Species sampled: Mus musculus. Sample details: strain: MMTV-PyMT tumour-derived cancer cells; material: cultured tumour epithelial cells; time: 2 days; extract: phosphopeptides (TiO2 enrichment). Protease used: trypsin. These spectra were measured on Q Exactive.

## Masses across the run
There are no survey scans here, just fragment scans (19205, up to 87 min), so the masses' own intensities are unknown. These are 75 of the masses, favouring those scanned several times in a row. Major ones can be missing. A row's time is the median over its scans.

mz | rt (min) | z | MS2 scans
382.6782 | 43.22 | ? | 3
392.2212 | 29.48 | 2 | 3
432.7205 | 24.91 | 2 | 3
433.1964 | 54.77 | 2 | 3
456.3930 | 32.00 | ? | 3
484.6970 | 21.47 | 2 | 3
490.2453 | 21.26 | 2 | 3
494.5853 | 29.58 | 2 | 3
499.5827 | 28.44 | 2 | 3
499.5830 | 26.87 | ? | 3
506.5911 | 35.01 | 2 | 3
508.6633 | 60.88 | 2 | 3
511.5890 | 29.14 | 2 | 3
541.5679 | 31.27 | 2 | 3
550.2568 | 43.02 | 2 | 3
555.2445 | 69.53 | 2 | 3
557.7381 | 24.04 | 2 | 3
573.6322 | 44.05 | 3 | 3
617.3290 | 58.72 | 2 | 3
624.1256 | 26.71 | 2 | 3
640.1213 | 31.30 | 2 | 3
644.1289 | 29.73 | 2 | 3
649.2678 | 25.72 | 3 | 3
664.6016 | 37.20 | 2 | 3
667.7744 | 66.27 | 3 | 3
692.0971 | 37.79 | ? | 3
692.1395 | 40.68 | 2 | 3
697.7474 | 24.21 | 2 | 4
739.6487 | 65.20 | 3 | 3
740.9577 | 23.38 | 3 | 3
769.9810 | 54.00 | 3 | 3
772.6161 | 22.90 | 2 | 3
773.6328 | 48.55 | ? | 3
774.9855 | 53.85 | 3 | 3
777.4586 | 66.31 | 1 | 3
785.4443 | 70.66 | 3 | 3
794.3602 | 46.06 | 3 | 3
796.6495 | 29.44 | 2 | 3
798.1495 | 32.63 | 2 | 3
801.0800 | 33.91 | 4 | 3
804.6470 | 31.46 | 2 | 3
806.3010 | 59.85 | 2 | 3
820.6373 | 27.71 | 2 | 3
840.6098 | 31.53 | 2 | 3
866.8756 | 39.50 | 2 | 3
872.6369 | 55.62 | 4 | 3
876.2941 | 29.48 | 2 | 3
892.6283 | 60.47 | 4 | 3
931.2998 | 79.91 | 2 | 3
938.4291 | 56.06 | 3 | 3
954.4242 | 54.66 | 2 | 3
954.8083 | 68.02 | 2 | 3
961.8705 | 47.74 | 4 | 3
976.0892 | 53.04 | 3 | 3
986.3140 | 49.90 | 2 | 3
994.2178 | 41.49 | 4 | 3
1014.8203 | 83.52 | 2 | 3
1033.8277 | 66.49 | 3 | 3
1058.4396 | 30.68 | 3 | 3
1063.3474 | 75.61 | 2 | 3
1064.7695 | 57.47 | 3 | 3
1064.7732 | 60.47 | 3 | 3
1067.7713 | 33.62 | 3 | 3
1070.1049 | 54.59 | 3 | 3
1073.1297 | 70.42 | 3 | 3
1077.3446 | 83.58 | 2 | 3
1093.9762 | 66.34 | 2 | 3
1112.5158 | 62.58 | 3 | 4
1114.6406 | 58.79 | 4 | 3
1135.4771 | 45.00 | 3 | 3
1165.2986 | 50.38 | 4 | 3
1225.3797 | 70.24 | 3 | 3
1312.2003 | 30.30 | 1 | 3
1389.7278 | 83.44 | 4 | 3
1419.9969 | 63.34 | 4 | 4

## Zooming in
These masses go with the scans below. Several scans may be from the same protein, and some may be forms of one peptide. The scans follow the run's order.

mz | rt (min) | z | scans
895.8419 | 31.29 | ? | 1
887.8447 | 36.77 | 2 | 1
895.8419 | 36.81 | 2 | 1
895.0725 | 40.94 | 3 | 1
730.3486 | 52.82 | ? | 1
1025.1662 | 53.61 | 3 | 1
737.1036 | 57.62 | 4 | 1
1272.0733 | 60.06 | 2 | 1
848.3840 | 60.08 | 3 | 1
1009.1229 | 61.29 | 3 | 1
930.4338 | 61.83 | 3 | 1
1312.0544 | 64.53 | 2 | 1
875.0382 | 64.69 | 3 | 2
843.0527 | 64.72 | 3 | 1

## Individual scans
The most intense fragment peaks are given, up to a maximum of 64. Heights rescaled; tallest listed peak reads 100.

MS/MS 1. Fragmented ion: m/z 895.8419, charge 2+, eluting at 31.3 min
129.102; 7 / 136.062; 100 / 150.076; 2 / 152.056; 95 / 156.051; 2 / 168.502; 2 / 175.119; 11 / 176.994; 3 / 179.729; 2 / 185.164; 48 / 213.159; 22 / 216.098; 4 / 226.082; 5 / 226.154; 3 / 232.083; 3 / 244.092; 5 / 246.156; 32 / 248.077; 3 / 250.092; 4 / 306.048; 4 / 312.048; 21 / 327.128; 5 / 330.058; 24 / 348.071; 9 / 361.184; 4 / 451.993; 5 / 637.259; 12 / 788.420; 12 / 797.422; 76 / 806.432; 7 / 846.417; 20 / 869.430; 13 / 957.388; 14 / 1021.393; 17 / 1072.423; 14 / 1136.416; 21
Best candidate: VIENTDGS[+79.9663]EEEM[+15.9949]DAR
Confidence: 0.90
Close rivals: nothing close
From: Myosin-11 (Myh11, Q69ZX3)
Ion assignments: a2 = 185.16; y2 = 246.16; b2 = 213.16; b10-18 = 1136.42; y9-98 = 1021.39; y5 = 637.26; y1 = 175.12; y3 = 361.18

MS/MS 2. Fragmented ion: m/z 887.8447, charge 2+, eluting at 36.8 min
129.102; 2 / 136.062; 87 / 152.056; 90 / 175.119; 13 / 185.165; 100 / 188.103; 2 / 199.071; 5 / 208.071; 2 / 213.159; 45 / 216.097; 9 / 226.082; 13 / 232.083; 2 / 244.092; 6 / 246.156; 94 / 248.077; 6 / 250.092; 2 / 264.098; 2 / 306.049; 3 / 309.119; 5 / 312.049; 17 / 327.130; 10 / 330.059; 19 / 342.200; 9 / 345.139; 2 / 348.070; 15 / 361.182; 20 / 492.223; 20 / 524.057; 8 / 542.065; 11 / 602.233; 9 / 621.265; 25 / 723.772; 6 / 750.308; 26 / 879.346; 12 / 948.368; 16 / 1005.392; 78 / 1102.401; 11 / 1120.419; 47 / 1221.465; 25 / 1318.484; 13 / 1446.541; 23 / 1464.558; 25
Relative to scan 1, the neutral mass is about 15.99 Da lighter. Recurring here: scan 1's b2, y1, y2 and y3. Moved by the same mass: that scan's y5 to 621.27.
Best candidate: VIENTDGS[+79.9663]EEEMDAR
Confidence: 0.99
Close rivals: nothing close
From: Myosin-11 (Myh11, Q69ZX3)
Ion assignments: a2 = 185.17; y2 = 246.16; y9-98 = 1005.39; y10-98 = 1120.42; b2 = 213.16; y6 = 750.31; y11-98 = 1221.47; y5 = 621.27; y13-98 = 1464.56; y4 = 492.22; y3 = 361.18; y8-98 = 948.37; int. EN-18 = 226.08; y1 = 175.12; y7 = 879.35; int. ENT-18 = 327.13; int. NT = 216.10; b3 = 342.20; int. EN = 244.09; int. ENT = 345.14; int. NT-28 = 188.10

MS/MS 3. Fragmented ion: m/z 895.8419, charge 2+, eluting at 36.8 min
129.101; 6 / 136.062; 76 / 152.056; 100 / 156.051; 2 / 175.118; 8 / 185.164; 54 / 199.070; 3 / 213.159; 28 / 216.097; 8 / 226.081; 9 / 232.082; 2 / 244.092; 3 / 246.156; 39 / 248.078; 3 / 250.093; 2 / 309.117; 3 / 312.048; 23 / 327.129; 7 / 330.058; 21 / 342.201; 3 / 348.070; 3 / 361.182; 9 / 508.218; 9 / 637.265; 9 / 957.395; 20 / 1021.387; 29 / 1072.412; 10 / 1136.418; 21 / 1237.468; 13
Same precursor as scan 1, but 6 min later. The peaks in common include that scan's b2, y1, y2, y3 and y5.
Best candidate: VIENTDGS[+79.9663]EEEM[+15.9949]DAR
Confidence: 0.99
Close rivals: nothing close
From: Myosin-11 (Myh11, Q69ZX3)
Ion assignments: a2 = 185.16; y2 = 246.16; y9-98 = 1021.39; b2 = 213.16; b10-18 = 1136.42; y11-98 = 1237.47; int. EN-18 = 226.08; y5 = 637.27; y3 = 361.18; y4 = 508.22; y1 = 175.12; int. NT = 216.10; int. EN = 244.09; b3 = 342.20

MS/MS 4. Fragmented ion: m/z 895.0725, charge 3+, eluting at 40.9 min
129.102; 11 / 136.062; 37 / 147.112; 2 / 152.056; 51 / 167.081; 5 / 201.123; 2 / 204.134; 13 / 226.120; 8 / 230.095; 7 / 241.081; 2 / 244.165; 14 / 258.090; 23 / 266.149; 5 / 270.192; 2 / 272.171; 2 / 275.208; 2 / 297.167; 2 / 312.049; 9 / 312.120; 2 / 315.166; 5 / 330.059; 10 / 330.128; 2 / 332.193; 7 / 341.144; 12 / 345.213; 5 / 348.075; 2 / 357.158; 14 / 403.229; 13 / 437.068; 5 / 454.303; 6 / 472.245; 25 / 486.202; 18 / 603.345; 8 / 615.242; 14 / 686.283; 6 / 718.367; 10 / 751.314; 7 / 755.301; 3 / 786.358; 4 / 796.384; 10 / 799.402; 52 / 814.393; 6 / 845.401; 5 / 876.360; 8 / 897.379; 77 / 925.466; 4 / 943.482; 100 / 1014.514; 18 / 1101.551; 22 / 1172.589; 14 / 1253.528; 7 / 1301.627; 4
Best candidate: RIS[+79.9663]SSSAQPC[+57.0215]VEEASAPQDSLAQGK
Confidence: 0.25
Close rivals: RISSS[+79.9663]SAQPC[+57.0215]VEEASAPQDSLAQGK (0.25); RISS[+79.9663]SSAQPC[+57.0215]VEEASAPQDSLAQGK (0.25); RISSSS[+79.9663]AQPC[+57.0215]VEEASAPQDSLAQGK (0.20)
From: Probable helicase with zinc finger domain (Helz, Q6DFV5)
Ion assignments for the leading candidate: y9 = 943.48; b8 = 897.38; b8-98 = 799.40; y9^2 = 472.25; int. PC[+57.0215] = 258.09; y11 = 1101.55; int. PC[+57.0215]VE = 486.20; y10 = 1014.51; int. PC[+57.0215]VEE = 615.24; y12 = 1172.59; int. PC[+57.0215]V = 357.16; y4 = 403.23; y2 = 204.13; int. PQD = 341.14; y1-18 = 129.10; y7 = 718.37; int. QP = 226.12; y6 = 603.35; b11 = 1253.53; b7-18 = 751.31; y3 = 332.19; int. PC[+57.0215]-28 = 230.10; int. PC[+57.0215]VEEA = 686.28; y3-17 = 315.17; y13 = 1301.63; b15-98^2 = 786.36; y9-18 = 925.47; int. EEA-18 = 312.12; y1 = 147.11; int. EEA = 330.13; b2 = 270.19; int. SL = 201.12

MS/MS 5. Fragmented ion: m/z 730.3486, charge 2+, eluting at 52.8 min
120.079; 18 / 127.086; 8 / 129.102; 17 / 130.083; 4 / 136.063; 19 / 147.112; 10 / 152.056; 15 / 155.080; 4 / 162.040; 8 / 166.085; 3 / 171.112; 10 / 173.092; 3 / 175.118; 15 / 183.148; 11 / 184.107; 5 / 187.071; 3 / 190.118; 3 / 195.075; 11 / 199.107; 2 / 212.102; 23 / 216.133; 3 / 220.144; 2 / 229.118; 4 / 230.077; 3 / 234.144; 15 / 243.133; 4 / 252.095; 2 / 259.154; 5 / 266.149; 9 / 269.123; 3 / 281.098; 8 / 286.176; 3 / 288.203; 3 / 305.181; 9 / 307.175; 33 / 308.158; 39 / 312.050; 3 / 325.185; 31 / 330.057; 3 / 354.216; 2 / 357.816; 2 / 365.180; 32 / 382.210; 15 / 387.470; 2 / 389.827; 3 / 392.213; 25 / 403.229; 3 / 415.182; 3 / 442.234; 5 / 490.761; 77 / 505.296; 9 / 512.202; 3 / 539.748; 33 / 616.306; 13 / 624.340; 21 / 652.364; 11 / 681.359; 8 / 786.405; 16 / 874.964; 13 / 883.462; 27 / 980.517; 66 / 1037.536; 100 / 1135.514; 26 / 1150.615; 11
Best candidate: NPLGPPGLS[+79.9663]GSLDR
Confidence: 0.55
Close rivals: NPLGPPGLSGS[+79.9663]LDR (0.40)
From: AP-4 complex accessory subunit RUSC2 (Rusc2, Q80U22)
Ion assignments for the leading candidate: y11-98 = 1037.54; y10-98^2 = 490.76; y10-98 = 980.52; b3-17 = 308.16; y10^2 = 539.75; b3-18 = 307.18; b4-17 = 365.18; b3 = 325.19; y9-98 = 883.46; y11 = 1135.51; b2 = 212.10; y13-98^2 = 624.34; y8-98 = 786.41; b4 = 382.21; y1 = 175.12; b7-17 = 616.31; b2-17 = 195.08; y12-98 = 1150.62; int. LG = 171.11; precursor-98^2 = 681.36; int. GP-28 = 127.09; y9-98^2 = 442.23; a2 = 184.11; int. GP = 155.08; int. LD = 229.12; y3 = 403.23

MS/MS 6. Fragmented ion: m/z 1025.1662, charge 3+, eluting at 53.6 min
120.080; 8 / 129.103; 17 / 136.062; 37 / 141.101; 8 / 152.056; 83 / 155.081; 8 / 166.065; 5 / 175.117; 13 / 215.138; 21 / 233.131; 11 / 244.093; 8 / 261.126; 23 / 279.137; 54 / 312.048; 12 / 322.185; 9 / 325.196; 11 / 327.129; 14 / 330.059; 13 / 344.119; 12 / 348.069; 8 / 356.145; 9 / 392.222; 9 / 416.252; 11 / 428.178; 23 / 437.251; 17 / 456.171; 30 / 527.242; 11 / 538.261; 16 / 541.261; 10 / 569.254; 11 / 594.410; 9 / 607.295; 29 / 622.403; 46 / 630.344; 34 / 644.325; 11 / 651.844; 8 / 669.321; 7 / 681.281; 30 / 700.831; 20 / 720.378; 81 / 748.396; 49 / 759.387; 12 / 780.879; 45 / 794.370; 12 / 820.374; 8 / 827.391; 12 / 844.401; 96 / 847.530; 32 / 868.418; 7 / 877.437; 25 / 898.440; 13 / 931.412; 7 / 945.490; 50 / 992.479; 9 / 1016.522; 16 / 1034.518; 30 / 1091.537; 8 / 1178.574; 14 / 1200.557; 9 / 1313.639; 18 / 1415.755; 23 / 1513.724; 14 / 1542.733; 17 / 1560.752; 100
Best candidate: RVS[+79.9663]AILPGAPDNELPSNEVFQEPEEKK
Confidence: 0.90
Close rivals: nothing close
From: Protein Niban 1 (Niban1, Q3UW53)
Ion assignments: y13 = 1560.75; b6 = 720.38; b9 = 945.49; b6-98 = 622.40; y13^2 = 780.88; y5 = 630.34; int. PDNE = 456.17; y8 = 1034.52; b5 = 607.30; int. PSNE = 428.18; b14-98 = 1415.76; b13^2 = 700.83; y1-18 = 129.10; y13-18 = 1542.73; int. PDN = 327.13; y6 = 759.39; int. PSNEV = 527.24; b3-98 = 325.20; int. PDNEL = 569.25; int. EPE = 356.15; b13-98^2 = 651.84; b2-17^2 = 120.08; int. PG = 155.08; int. NE = 244.09

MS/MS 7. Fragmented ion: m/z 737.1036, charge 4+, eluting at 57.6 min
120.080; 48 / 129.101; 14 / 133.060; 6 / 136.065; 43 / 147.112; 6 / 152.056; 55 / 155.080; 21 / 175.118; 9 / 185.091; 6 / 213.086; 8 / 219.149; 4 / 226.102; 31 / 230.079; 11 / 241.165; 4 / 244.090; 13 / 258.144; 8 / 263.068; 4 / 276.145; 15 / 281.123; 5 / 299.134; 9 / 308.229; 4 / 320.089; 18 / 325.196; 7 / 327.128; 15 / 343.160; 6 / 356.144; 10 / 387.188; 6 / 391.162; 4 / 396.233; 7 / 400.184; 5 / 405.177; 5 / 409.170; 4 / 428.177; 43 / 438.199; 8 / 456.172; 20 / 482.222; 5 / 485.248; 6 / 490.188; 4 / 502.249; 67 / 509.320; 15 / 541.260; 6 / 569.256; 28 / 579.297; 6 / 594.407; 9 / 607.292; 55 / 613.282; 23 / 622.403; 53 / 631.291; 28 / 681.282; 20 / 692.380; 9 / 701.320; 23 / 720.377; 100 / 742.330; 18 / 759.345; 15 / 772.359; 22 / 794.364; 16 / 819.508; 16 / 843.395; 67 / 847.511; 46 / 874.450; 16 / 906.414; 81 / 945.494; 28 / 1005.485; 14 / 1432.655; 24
Against scan 6, this peptide measures about 128.09 Da lighter. Shared peaks include that scan's b5, b6 and b9. Moved by the same mass: scan 6's y5 to 502.25 (y4 here), y6 to 631.29 (y5 here), y8 to 906.41 (y7 here), y13 to 1432.66 (y12 here).
Best candidate: RVS[+79.9663]AILPGAPDNELPSNEVFQEPEEK
Confidence: 0.99
Close rivals: nothing close
From: Protein Niban 1 (Niban1, Q3UW53)
Ion assignments: b6 = 720.38; y7 = 906.41; y4 = 502.25; b5 = 607.29; b6-98 = 622.40; b2-17^2 = 120.08; b9-98 = 847.51; int. PSNE = 428.18; int. PDNEL = 569.26; y5 = 631.29; b9 = 945.49; y12 = 1432.66; y5-18 = 613.28; int. PG = 155.08; int. PDNE = 456.17; y6-17 = 742.33; b8 = 874.45; int. PDN = 327.13; b5-98 = 509.32; y6 = 759.35; y8 = 1005.49; y1-18 = 129.10; int. NE = 244.09; int. EPE = 356.14; int. PSN = 299.13; a6 = 692.38; int. PGAPD = 438.20; y2-18 = 258.14; int. PD = 213.09; b4-98 = 396.23; b3-98 = 325.20; a5 = 579.30; int. PS = 185.09; int. NEV = 343.16; y3-18 = 387.19; y1 = 147.11; int. FQE = 405.18; int. PSN-18 = 281.12
Probable second peptide in the scan: AGYTDQVVIGM[+15.9949]DVAASEFYR (3+), giving y1 = 175.12; y3 = 485.25; y5 = 701.32; y6 = 772.36; y7 = 843.40

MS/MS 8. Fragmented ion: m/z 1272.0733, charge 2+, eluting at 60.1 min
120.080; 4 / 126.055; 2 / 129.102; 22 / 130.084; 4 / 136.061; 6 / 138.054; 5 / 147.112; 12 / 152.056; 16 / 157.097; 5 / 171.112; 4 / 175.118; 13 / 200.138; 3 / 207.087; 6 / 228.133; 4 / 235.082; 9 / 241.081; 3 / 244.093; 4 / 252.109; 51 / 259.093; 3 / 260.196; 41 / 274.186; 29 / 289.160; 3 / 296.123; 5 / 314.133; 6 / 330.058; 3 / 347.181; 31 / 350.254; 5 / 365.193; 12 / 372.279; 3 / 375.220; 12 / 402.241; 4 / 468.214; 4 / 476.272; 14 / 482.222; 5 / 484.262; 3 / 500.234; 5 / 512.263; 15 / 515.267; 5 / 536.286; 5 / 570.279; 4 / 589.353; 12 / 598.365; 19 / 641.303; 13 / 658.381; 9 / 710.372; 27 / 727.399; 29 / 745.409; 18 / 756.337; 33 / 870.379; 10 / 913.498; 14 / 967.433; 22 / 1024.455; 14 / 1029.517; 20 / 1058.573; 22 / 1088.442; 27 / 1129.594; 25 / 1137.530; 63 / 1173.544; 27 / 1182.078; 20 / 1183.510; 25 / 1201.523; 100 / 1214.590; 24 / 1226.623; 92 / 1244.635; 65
Best candidate: HNLFEDNM[+15.9949]ALPSESVSS[+79.9663]LTDLK
Confidence: 0.70
Close rivals: HNLFEDNM[+15.9949]ALPSESVS[+79.9663]SLTDLK (0.25)
From: Protein Niban 1 (Niban1, Q3UW53)
Ion assignments for the leading candidate: b10 = 1201.52; y12-98 = 1244.64; y20-18^2 = 1137.53; b2 = 252.11; y2 = 260.20; b6 = 756.34; b3-18 = 347.18; b9 = 1088.44; b10-18 = 1183.51; y1-18 = 129.10; y7-98 = 745.41; b4 = 512.26; y4 = 476.27; b5 = 641.30; y1 = 147.11; y5 = 589.35; y3 = 375.22; b3 = 365.19; b7 = 870.38; b2-17 = 235.08; y6-98 = 658.38; int. PSE = 314.13; int. PSE-18 = 296.12; int. PSESV = 500.23; int. NL = 228.13; y1-17 = 130.08; imm F = 120.08; a4 = 484.26; int. NL-28 = 200.14

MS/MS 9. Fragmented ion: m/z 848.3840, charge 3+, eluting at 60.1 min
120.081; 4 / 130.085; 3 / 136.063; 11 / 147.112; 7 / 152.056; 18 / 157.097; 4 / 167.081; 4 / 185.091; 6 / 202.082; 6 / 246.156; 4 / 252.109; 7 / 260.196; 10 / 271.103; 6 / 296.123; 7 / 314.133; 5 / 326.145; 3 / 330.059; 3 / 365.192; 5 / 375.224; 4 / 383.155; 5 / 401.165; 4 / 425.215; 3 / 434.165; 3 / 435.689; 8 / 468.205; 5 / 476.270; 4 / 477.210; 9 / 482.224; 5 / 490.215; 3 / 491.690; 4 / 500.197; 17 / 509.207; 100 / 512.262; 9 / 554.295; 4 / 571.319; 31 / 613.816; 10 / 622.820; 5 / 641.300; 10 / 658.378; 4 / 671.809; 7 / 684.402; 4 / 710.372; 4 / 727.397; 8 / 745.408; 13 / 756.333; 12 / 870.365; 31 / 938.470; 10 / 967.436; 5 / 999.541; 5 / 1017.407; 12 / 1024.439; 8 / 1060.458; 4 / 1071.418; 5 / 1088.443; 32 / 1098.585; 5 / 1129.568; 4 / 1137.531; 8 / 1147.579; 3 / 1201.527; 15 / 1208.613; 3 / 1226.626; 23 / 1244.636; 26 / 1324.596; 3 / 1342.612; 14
Best candidate: HNLFEDNM[+15.9949]ALPSESVSS[+79.9663]LTDLK
Confidence: 0.70
Close rivals: HNLFEDNM[+15.9949]ALPSESVS[+79.9663]SLTDLK (0.25)
From: Protein Niban 1 (Niban1, Q3UW53)
Ion assignments for the leading candidate: b8^2 = 509.21; b9 = 1088.44; b7 = 870.37; y12-98 = 1244.64; b8-18^2 = 500.20; b10 = 1201.53; y12 = 1342.61; y7-98 = 745.41; b8 = 1017.41; b6 = 756.33; y2 = 260.20; b5 = 641.30; b4 = 512.26; b7^2 = 435.69; b9-64 = 1024.44; b10-64 = 1137.53; y1 = 147.11; y12^2 = 671.81; int. PSE-18 = 296.12; b2 = 252.11; int. PS = 185.09; b3 = 365.19; b9-17 = 1071.42; int. PSE = 314.13; y12-98^2 = 622.82; y4 = 476.27; y3 = 375.22; int. PS-28 = 157.10; int. PS-18 = 167.08; int. PSES = 401.17; imm F = 120.08; y6-98 = 658.38; y12-18 = 1324.60; y11-98 = 1147.58; y1-17 = 130.09

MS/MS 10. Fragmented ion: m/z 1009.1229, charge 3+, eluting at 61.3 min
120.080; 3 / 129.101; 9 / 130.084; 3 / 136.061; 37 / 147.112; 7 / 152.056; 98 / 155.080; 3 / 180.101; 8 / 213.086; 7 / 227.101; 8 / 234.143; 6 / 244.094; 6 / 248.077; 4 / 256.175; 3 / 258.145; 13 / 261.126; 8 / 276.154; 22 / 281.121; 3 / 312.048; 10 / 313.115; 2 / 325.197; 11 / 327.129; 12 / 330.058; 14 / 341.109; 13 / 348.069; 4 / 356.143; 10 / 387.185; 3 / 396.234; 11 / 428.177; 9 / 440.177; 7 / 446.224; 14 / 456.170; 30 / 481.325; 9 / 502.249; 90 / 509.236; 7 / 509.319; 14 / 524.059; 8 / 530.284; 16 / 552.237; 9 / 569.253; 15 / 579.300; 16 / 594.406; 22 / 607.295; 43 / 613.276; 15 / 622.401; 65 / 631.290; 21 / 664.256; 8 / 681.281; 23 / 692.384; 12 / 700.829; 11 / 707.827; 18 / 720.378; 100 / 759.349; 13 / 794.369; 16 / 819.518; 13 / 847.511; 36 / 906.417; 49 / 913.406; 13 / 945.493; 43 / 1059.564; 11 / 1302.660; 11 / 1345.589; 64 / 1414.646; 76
Compared with scan 7, this peptide measures about 79.96 Da heavier. Recurring here: scan 7's b5, b6, b9, y1, y4, y5, y6 and y7.
Best candidate: RVS[+79.9663]AILPGAPDNELPS[+79.9663]NEVFQEPEEK
Confidence: 0.99
Close rivals: nothing close
From: Protein Niban 1 (Niban1, Q3UW53)
Ion assignments: b6 = 720.38; y4 = 502.25; y12-98 = 1414.65; b6-98 = 622.40; y7 = 906.42; b9 = 945.49; b5 = 607.30; b9-98 = 847.51; int. PDNE = 456.17; y2 = 276.15; y5 = 631.29; y12-98^2 = 707.83; a5 = 579.30; y5-18 = 613.28; int. PDNEL = 569.25; b5-98 = 509.32; y6 = 759.35; y2-18 = 258.15; int. PDN = 327.13; a6 = 692.38; b13^2 = 700.83; b4-98 = 396.23; b3-98 = 325.20; int. EPE = 356.14; y1-18 = 129.10; int. PGAPDN = 552.24; int. EP = 227.10; int. PD = 213.09; y1 = 147.11; int. PG = 155.08; y1-17 = 130.08; y3-18 = 387.19; b2-17^2 = 120.08; b2 = 256.18

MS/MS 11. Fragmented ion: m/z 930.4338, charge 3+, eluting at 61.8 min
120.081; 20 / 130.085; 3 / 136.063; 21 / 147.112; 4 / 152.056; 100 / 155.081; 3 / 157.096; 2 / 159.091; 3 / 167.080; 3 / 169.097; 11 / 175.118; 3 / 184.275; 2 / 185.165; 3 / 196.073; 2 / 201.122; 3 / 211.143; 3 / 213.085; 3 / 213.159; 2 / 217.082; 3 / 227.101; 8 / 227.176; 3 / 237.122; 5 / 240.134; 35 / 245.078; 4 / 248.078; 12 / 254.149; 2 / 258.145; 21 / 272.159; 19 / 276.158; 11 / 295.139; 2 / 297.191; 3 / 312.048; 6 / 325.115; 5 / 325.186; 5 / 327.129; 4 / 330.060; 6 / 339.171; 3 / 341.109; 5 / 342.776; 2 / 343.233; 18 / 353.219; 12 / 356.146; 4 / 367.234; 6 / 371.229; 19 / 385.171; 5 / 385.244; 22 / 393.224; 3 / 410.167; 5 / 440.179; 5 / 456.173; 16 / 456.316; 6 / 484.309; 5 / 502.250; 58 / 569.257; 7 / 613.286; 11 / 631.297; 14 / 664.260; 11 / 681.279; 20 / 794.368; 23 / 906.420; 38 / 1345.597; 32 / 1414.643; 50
Compared with scan 7, the neutral mass is about 156.11 Da lighter. Recurring here: that scan's y1, y4, y5 and y7.
Best candidate: VSAILPGAPDNELPS[+79.9663]NEVFQEPEEK
Confidence: 0.90
Close rivals: nothing close
From: Protein Niban 1 (Niban1, Q3UW53)
Ion assignments: y4 = 502.25; y12-98 = 1414.64; y7 = 906.42; b3-18 = 240.13; y24^2 = 1345.60; int. SAIL = 385.24; b3 = 258.15; imm F = 120.08; int. SAI = 272.16; b4 = 371.23; a4 = 343.23; int. PDNE = 456.17; y5 = 631.30; b4-18 = 353.22; b2-18 = 169.10; y2 = 276.16; y5-18 = 613.29; int. EP = 227.10; int. PDNEL = 569.26; a5 = 456.32; b5 = 484.31; int. PDN = 327.13; int. EPE = 356.15; y1 = 147.11; int. PD = 213.09; int. IL = 227.18; y1-17 = 130.09; int. PG = 155.08; int. LP = 211.14; int. SAI-18 = 254.15

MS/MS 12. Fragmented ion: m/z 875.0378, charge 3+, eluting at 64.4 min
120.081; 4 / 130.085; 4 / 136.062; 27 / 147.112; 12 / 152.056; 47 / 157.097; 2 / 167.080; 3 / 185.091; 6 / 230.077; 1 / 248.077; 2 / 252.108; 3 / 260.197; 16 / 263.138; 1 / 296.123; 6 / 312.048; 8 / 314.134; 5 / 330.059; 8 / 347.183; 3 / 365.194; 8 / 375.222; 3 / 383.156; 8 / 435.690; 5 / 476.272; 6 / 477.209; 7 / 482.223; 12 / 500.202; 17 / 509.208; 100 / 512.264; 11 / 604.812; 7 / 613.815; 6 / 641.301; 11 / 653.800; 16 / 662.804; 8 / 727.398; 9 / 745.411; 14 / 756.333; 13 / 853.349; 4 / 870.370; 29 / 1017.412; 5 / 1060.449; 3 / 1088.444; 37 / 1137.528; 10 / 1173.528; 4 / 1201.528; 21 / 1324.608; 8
Best candidate: HNLFEDNM[+15.9949]ALPS[+79.9663]ESVS[+79.9663]SLTDLK
Confidence: 0.30
Close rivals: HNLFEDNM[+15.9949]ALPS[+79.9663]ESVSS[+79.9663]LTDLK (0.25); HNLFEDNM[+15.9949]ALPSES[+79.9663]VSS[+79.9663]LTDLK (0.20); HNLFEDNM[+15.9949]ALPSES[+79.9663]VS[+79.9663]SLTDLK (0.15)
From: Protein Niban 1 (Niban1, Q3UW53)
Ion assignments for the leading candidate: b8^2 = 509.21; b9 = 1088.44; b7 = 870.37; b10 = 1201.53; b8-18^2 = 500.20; y2 = 260.20; y7-98 = 745.41; b6 = 756.33; y1 = 147.11; b5 = 641.30; b4 = 512.26; y20-98^2 = 1137.53; y12-98 = 1324.61; b3 = 365.19; y12-98^2 = 662.80; y4 = 476.27; b7^2 = 435.69; b8 = 1017.41; imm F = 120.08; y1-17 = 130.09; a10 = 1173.53; b7-17 = 853.35; a9 = 1060.45; y3 = 375.22; b2 = 252.11; b3-18 = 347.18; int. DN = 230.08

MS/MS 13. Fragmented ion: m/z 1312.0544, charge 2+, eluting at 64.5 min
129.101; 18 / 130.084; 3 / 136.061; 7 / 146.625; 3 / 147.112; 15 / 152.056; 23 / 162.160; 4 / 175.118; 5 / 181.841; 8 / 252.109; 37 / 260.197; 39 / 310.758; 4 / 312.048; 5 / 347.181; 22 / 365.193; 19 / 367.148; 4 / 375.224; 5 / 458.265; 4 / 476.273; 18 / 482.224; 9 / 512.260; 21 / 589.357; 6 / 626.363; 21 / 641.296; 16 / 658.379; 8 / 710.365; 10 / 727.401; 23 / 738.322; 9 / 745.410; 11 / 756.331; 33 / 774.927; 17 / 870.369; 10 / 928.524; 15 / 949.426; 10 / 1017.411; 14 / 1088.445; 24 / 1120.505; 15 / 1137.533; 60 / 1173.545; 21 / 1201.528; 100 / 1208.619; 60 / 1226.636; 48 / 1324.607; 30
Best candidate: HNLFEDNM[+15.9949]ALPS[+79.9663]ESVSS[+79.9663]LTDLK
Confidence: 0.35
Close rivals: HNLFEDNM[+15.9949]ALPS[+79.9663]ESVS[+79.9663]SLTDLK (0.25); HNLFEDNM[+15.9949]ALPSES[+79.9663]VSS[+79.9663]LTDLK (0.20); HNLFEDNM[+15.9949]ALPSES[+79.9663]VS[+79.9663]SLTDLK (0.10)
From: Protein Niban 1 (Niban1, Q3UW53)
Ion assignments for the leading candidate: b10 = 1201.53; b10-64 = 1137.53; y2 = 260.20; b2 = 252.11; b6 = 756.33; y12-98 = 1324.61; b9 = 1088.45; b3-18 = 347.18; b4 = 512.26; b3 = 365.19; y4 = 476.27; y1-18 = 129.10; y1 = 147.11; b8 = 1017.41; y7-98 = 745.41; b7 = 870.37; b6-18 = 738.32; y6-98 = 658.38; y5 = 589.36; y3 = 375.22; y4-18 = 458.27; y1-17 = 130.08

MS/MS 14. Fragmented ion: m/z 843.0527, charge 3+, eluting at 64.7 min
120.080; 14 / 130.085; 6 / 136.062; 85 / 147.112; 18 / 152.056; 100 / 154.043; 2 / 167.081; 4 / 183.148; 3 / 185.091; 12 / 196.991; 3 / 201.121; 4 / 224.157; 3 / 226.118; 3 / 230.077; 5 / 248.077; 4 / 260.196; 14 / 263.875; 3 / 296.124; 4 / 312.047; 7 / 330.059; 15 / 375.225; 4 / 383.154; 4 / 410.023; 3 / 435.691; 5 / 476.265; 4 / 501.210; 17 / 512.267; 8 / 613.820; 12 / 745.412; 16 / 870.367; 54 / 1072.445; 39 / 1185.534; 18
Best candidate: HNLFEDNMALPSESVS[+79.9663]SLTDLK
Confidence: 0.45
Close rivals: HNLFEDNMALPSESVSS[+79.9663]LTDLK (0.35); HNLFEDNMALPSES[+79.9663]VSSLTDLK (0.05)
From: Protein Niban 1 (Niban1, Q3UW53)
Ion assignments for the leading candidate: b7 = 870.37; b9 = 1072.45; y1 = 147.11; b10 = 1185.53; b8^2 = 501.21; y7-98 = 745.41; imm F = 120.08; y2 = 260.20; int. PS = 185.09; b4 = 512.27; y1-17 = 130.09; int. DN = 230.08; b7^2 = 435.69; y4 = 476.27; int. PS-18 = 167.08; y3 = 375.23; int. SL = 201.12

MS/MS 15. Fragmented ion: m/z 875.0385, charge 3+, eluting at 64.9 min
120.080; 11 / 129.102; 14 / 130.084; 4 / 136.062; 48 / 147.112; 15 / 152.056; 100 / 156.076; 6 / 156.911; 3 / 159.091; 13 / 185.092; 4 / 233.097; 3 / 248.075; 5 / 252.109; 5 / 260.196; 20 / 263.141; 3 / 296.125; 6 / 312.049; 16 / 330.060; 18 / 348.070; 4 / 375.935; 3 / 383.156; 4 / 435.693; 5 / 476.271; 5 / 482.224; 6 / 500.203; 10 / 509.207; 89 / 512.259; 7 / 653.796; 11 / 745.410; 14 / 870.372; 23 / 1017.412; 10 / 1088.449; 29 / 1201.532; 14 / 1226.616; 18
Best candidate: HNLFEDNM[+15.9949]ALPS[+79.9663]ESVS[+79.9663]SLTDLK
Confidence: 0.25
Close rivals: HNLFEDNM[+15.9949]ALPS[+79.9663]ESVSS[+79.9663]LTDLK (0.20); HNLFEDNM[+15.9949]ALPSES[+79.9663]VSS[+79.9663]LTDLK (0.20); HNLFEDNM[+15.9949]ALPSES[+79.9663]VS[+79.9663]SLTDLK (0.20)
From: Protein Niban 1 (Niban1, Q3UW53)
Ion assignments for the leading candidate: b8^2 = 509.21; b9 = 1088.45; b7 = 870.37; y2 = 260.20; y1 = 147.11; y7-98 = 745.41; b10 = 1201.53; y1-18 = 129.10; imm F = 120.08; b8-18^2 = 500.20; b8 = 1017.41; b4 = 512.26; b2 = 252.11; y4 = 476.27; b7^2 = 435.69; y1-17 = 130.08

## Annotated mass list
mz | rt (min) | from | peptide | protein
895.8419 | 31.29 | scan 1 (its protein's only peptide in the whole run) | VIENTDGS[+79.9663]EEEM[+15.9949]DAR | Myh11 (rests on one peptide)
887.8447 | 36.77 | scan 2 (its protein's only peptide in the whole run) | VIENTDGS[+79.9663]EEEMDAR | Myh11 (rests on one peptide)
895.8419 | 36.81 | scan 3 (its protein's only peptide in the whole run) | VIENTDGS[+79.9663]EEEM[+15.9949]DAR | Myh11 (rests on one peptide)
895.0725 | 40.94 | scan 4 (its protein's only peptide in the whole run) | RIS[+79.9663]SSSAQPC[+57.0215]VEEASAPQDSLAQGK (site uncertain) | Helz (rests on one peptide)
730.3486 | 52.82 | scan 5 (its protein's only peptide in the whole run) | NPLGPPGLS[+79.9663]GSLDR (site uncertain) | Rusc2 (rests on one peptide)
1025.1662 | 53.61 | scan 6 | RVS[+79.9663]AILPGAPDNELPSNEVFQEPEEKK | Niban1
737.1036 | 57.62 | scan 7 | RVS[+79.9663]AILPGAPDNELPSNEVFQEPEEK | Niban1
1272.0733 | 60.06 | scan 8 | HNLFEDNM[+15.9949]ALPSESVSS[+79.9663]LTDLK (site uncertain) | Niban1
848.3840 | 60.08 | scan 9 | HNLFEDNM[+15.9949]ALPSESVSS[+79.9663]LTDLK (site uncertain) | Niban1
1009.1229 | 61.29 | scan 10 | RVS[+79.9663]AILPGAPDNELPS[+79.9663]NEVFQEPEEK | Niban1
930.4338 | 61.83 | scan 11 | VSAILPGAPDNELPS[+79.9663]NEVFQEPEEK | Niban1
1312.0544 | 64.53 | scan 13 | HNLFEDNM[+15.9949]ALPS[+79.9663]ESVSS[+79.9663]LTDLK (site uncertain) | Niban1
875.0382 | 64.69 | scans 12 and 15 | HNLFEDNM[+15.9949]ALPS[+79.9663]ESVS[+79.9663]SLTDLK (site uncertain) | Niban1
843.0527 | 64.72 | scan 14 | HNLFEDNMALPSESVS[+79.9663]SLTDLK (site uncertain) | Niban1

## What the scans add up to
- Scans 6, 7, 8, 9, 10, 11, 12, 13, 14 and 15: 4 peptides of Protein Niban 1 (Niban1, Q3UW53). These scans cover residues 565-586 and 599-625 of its 926 residues.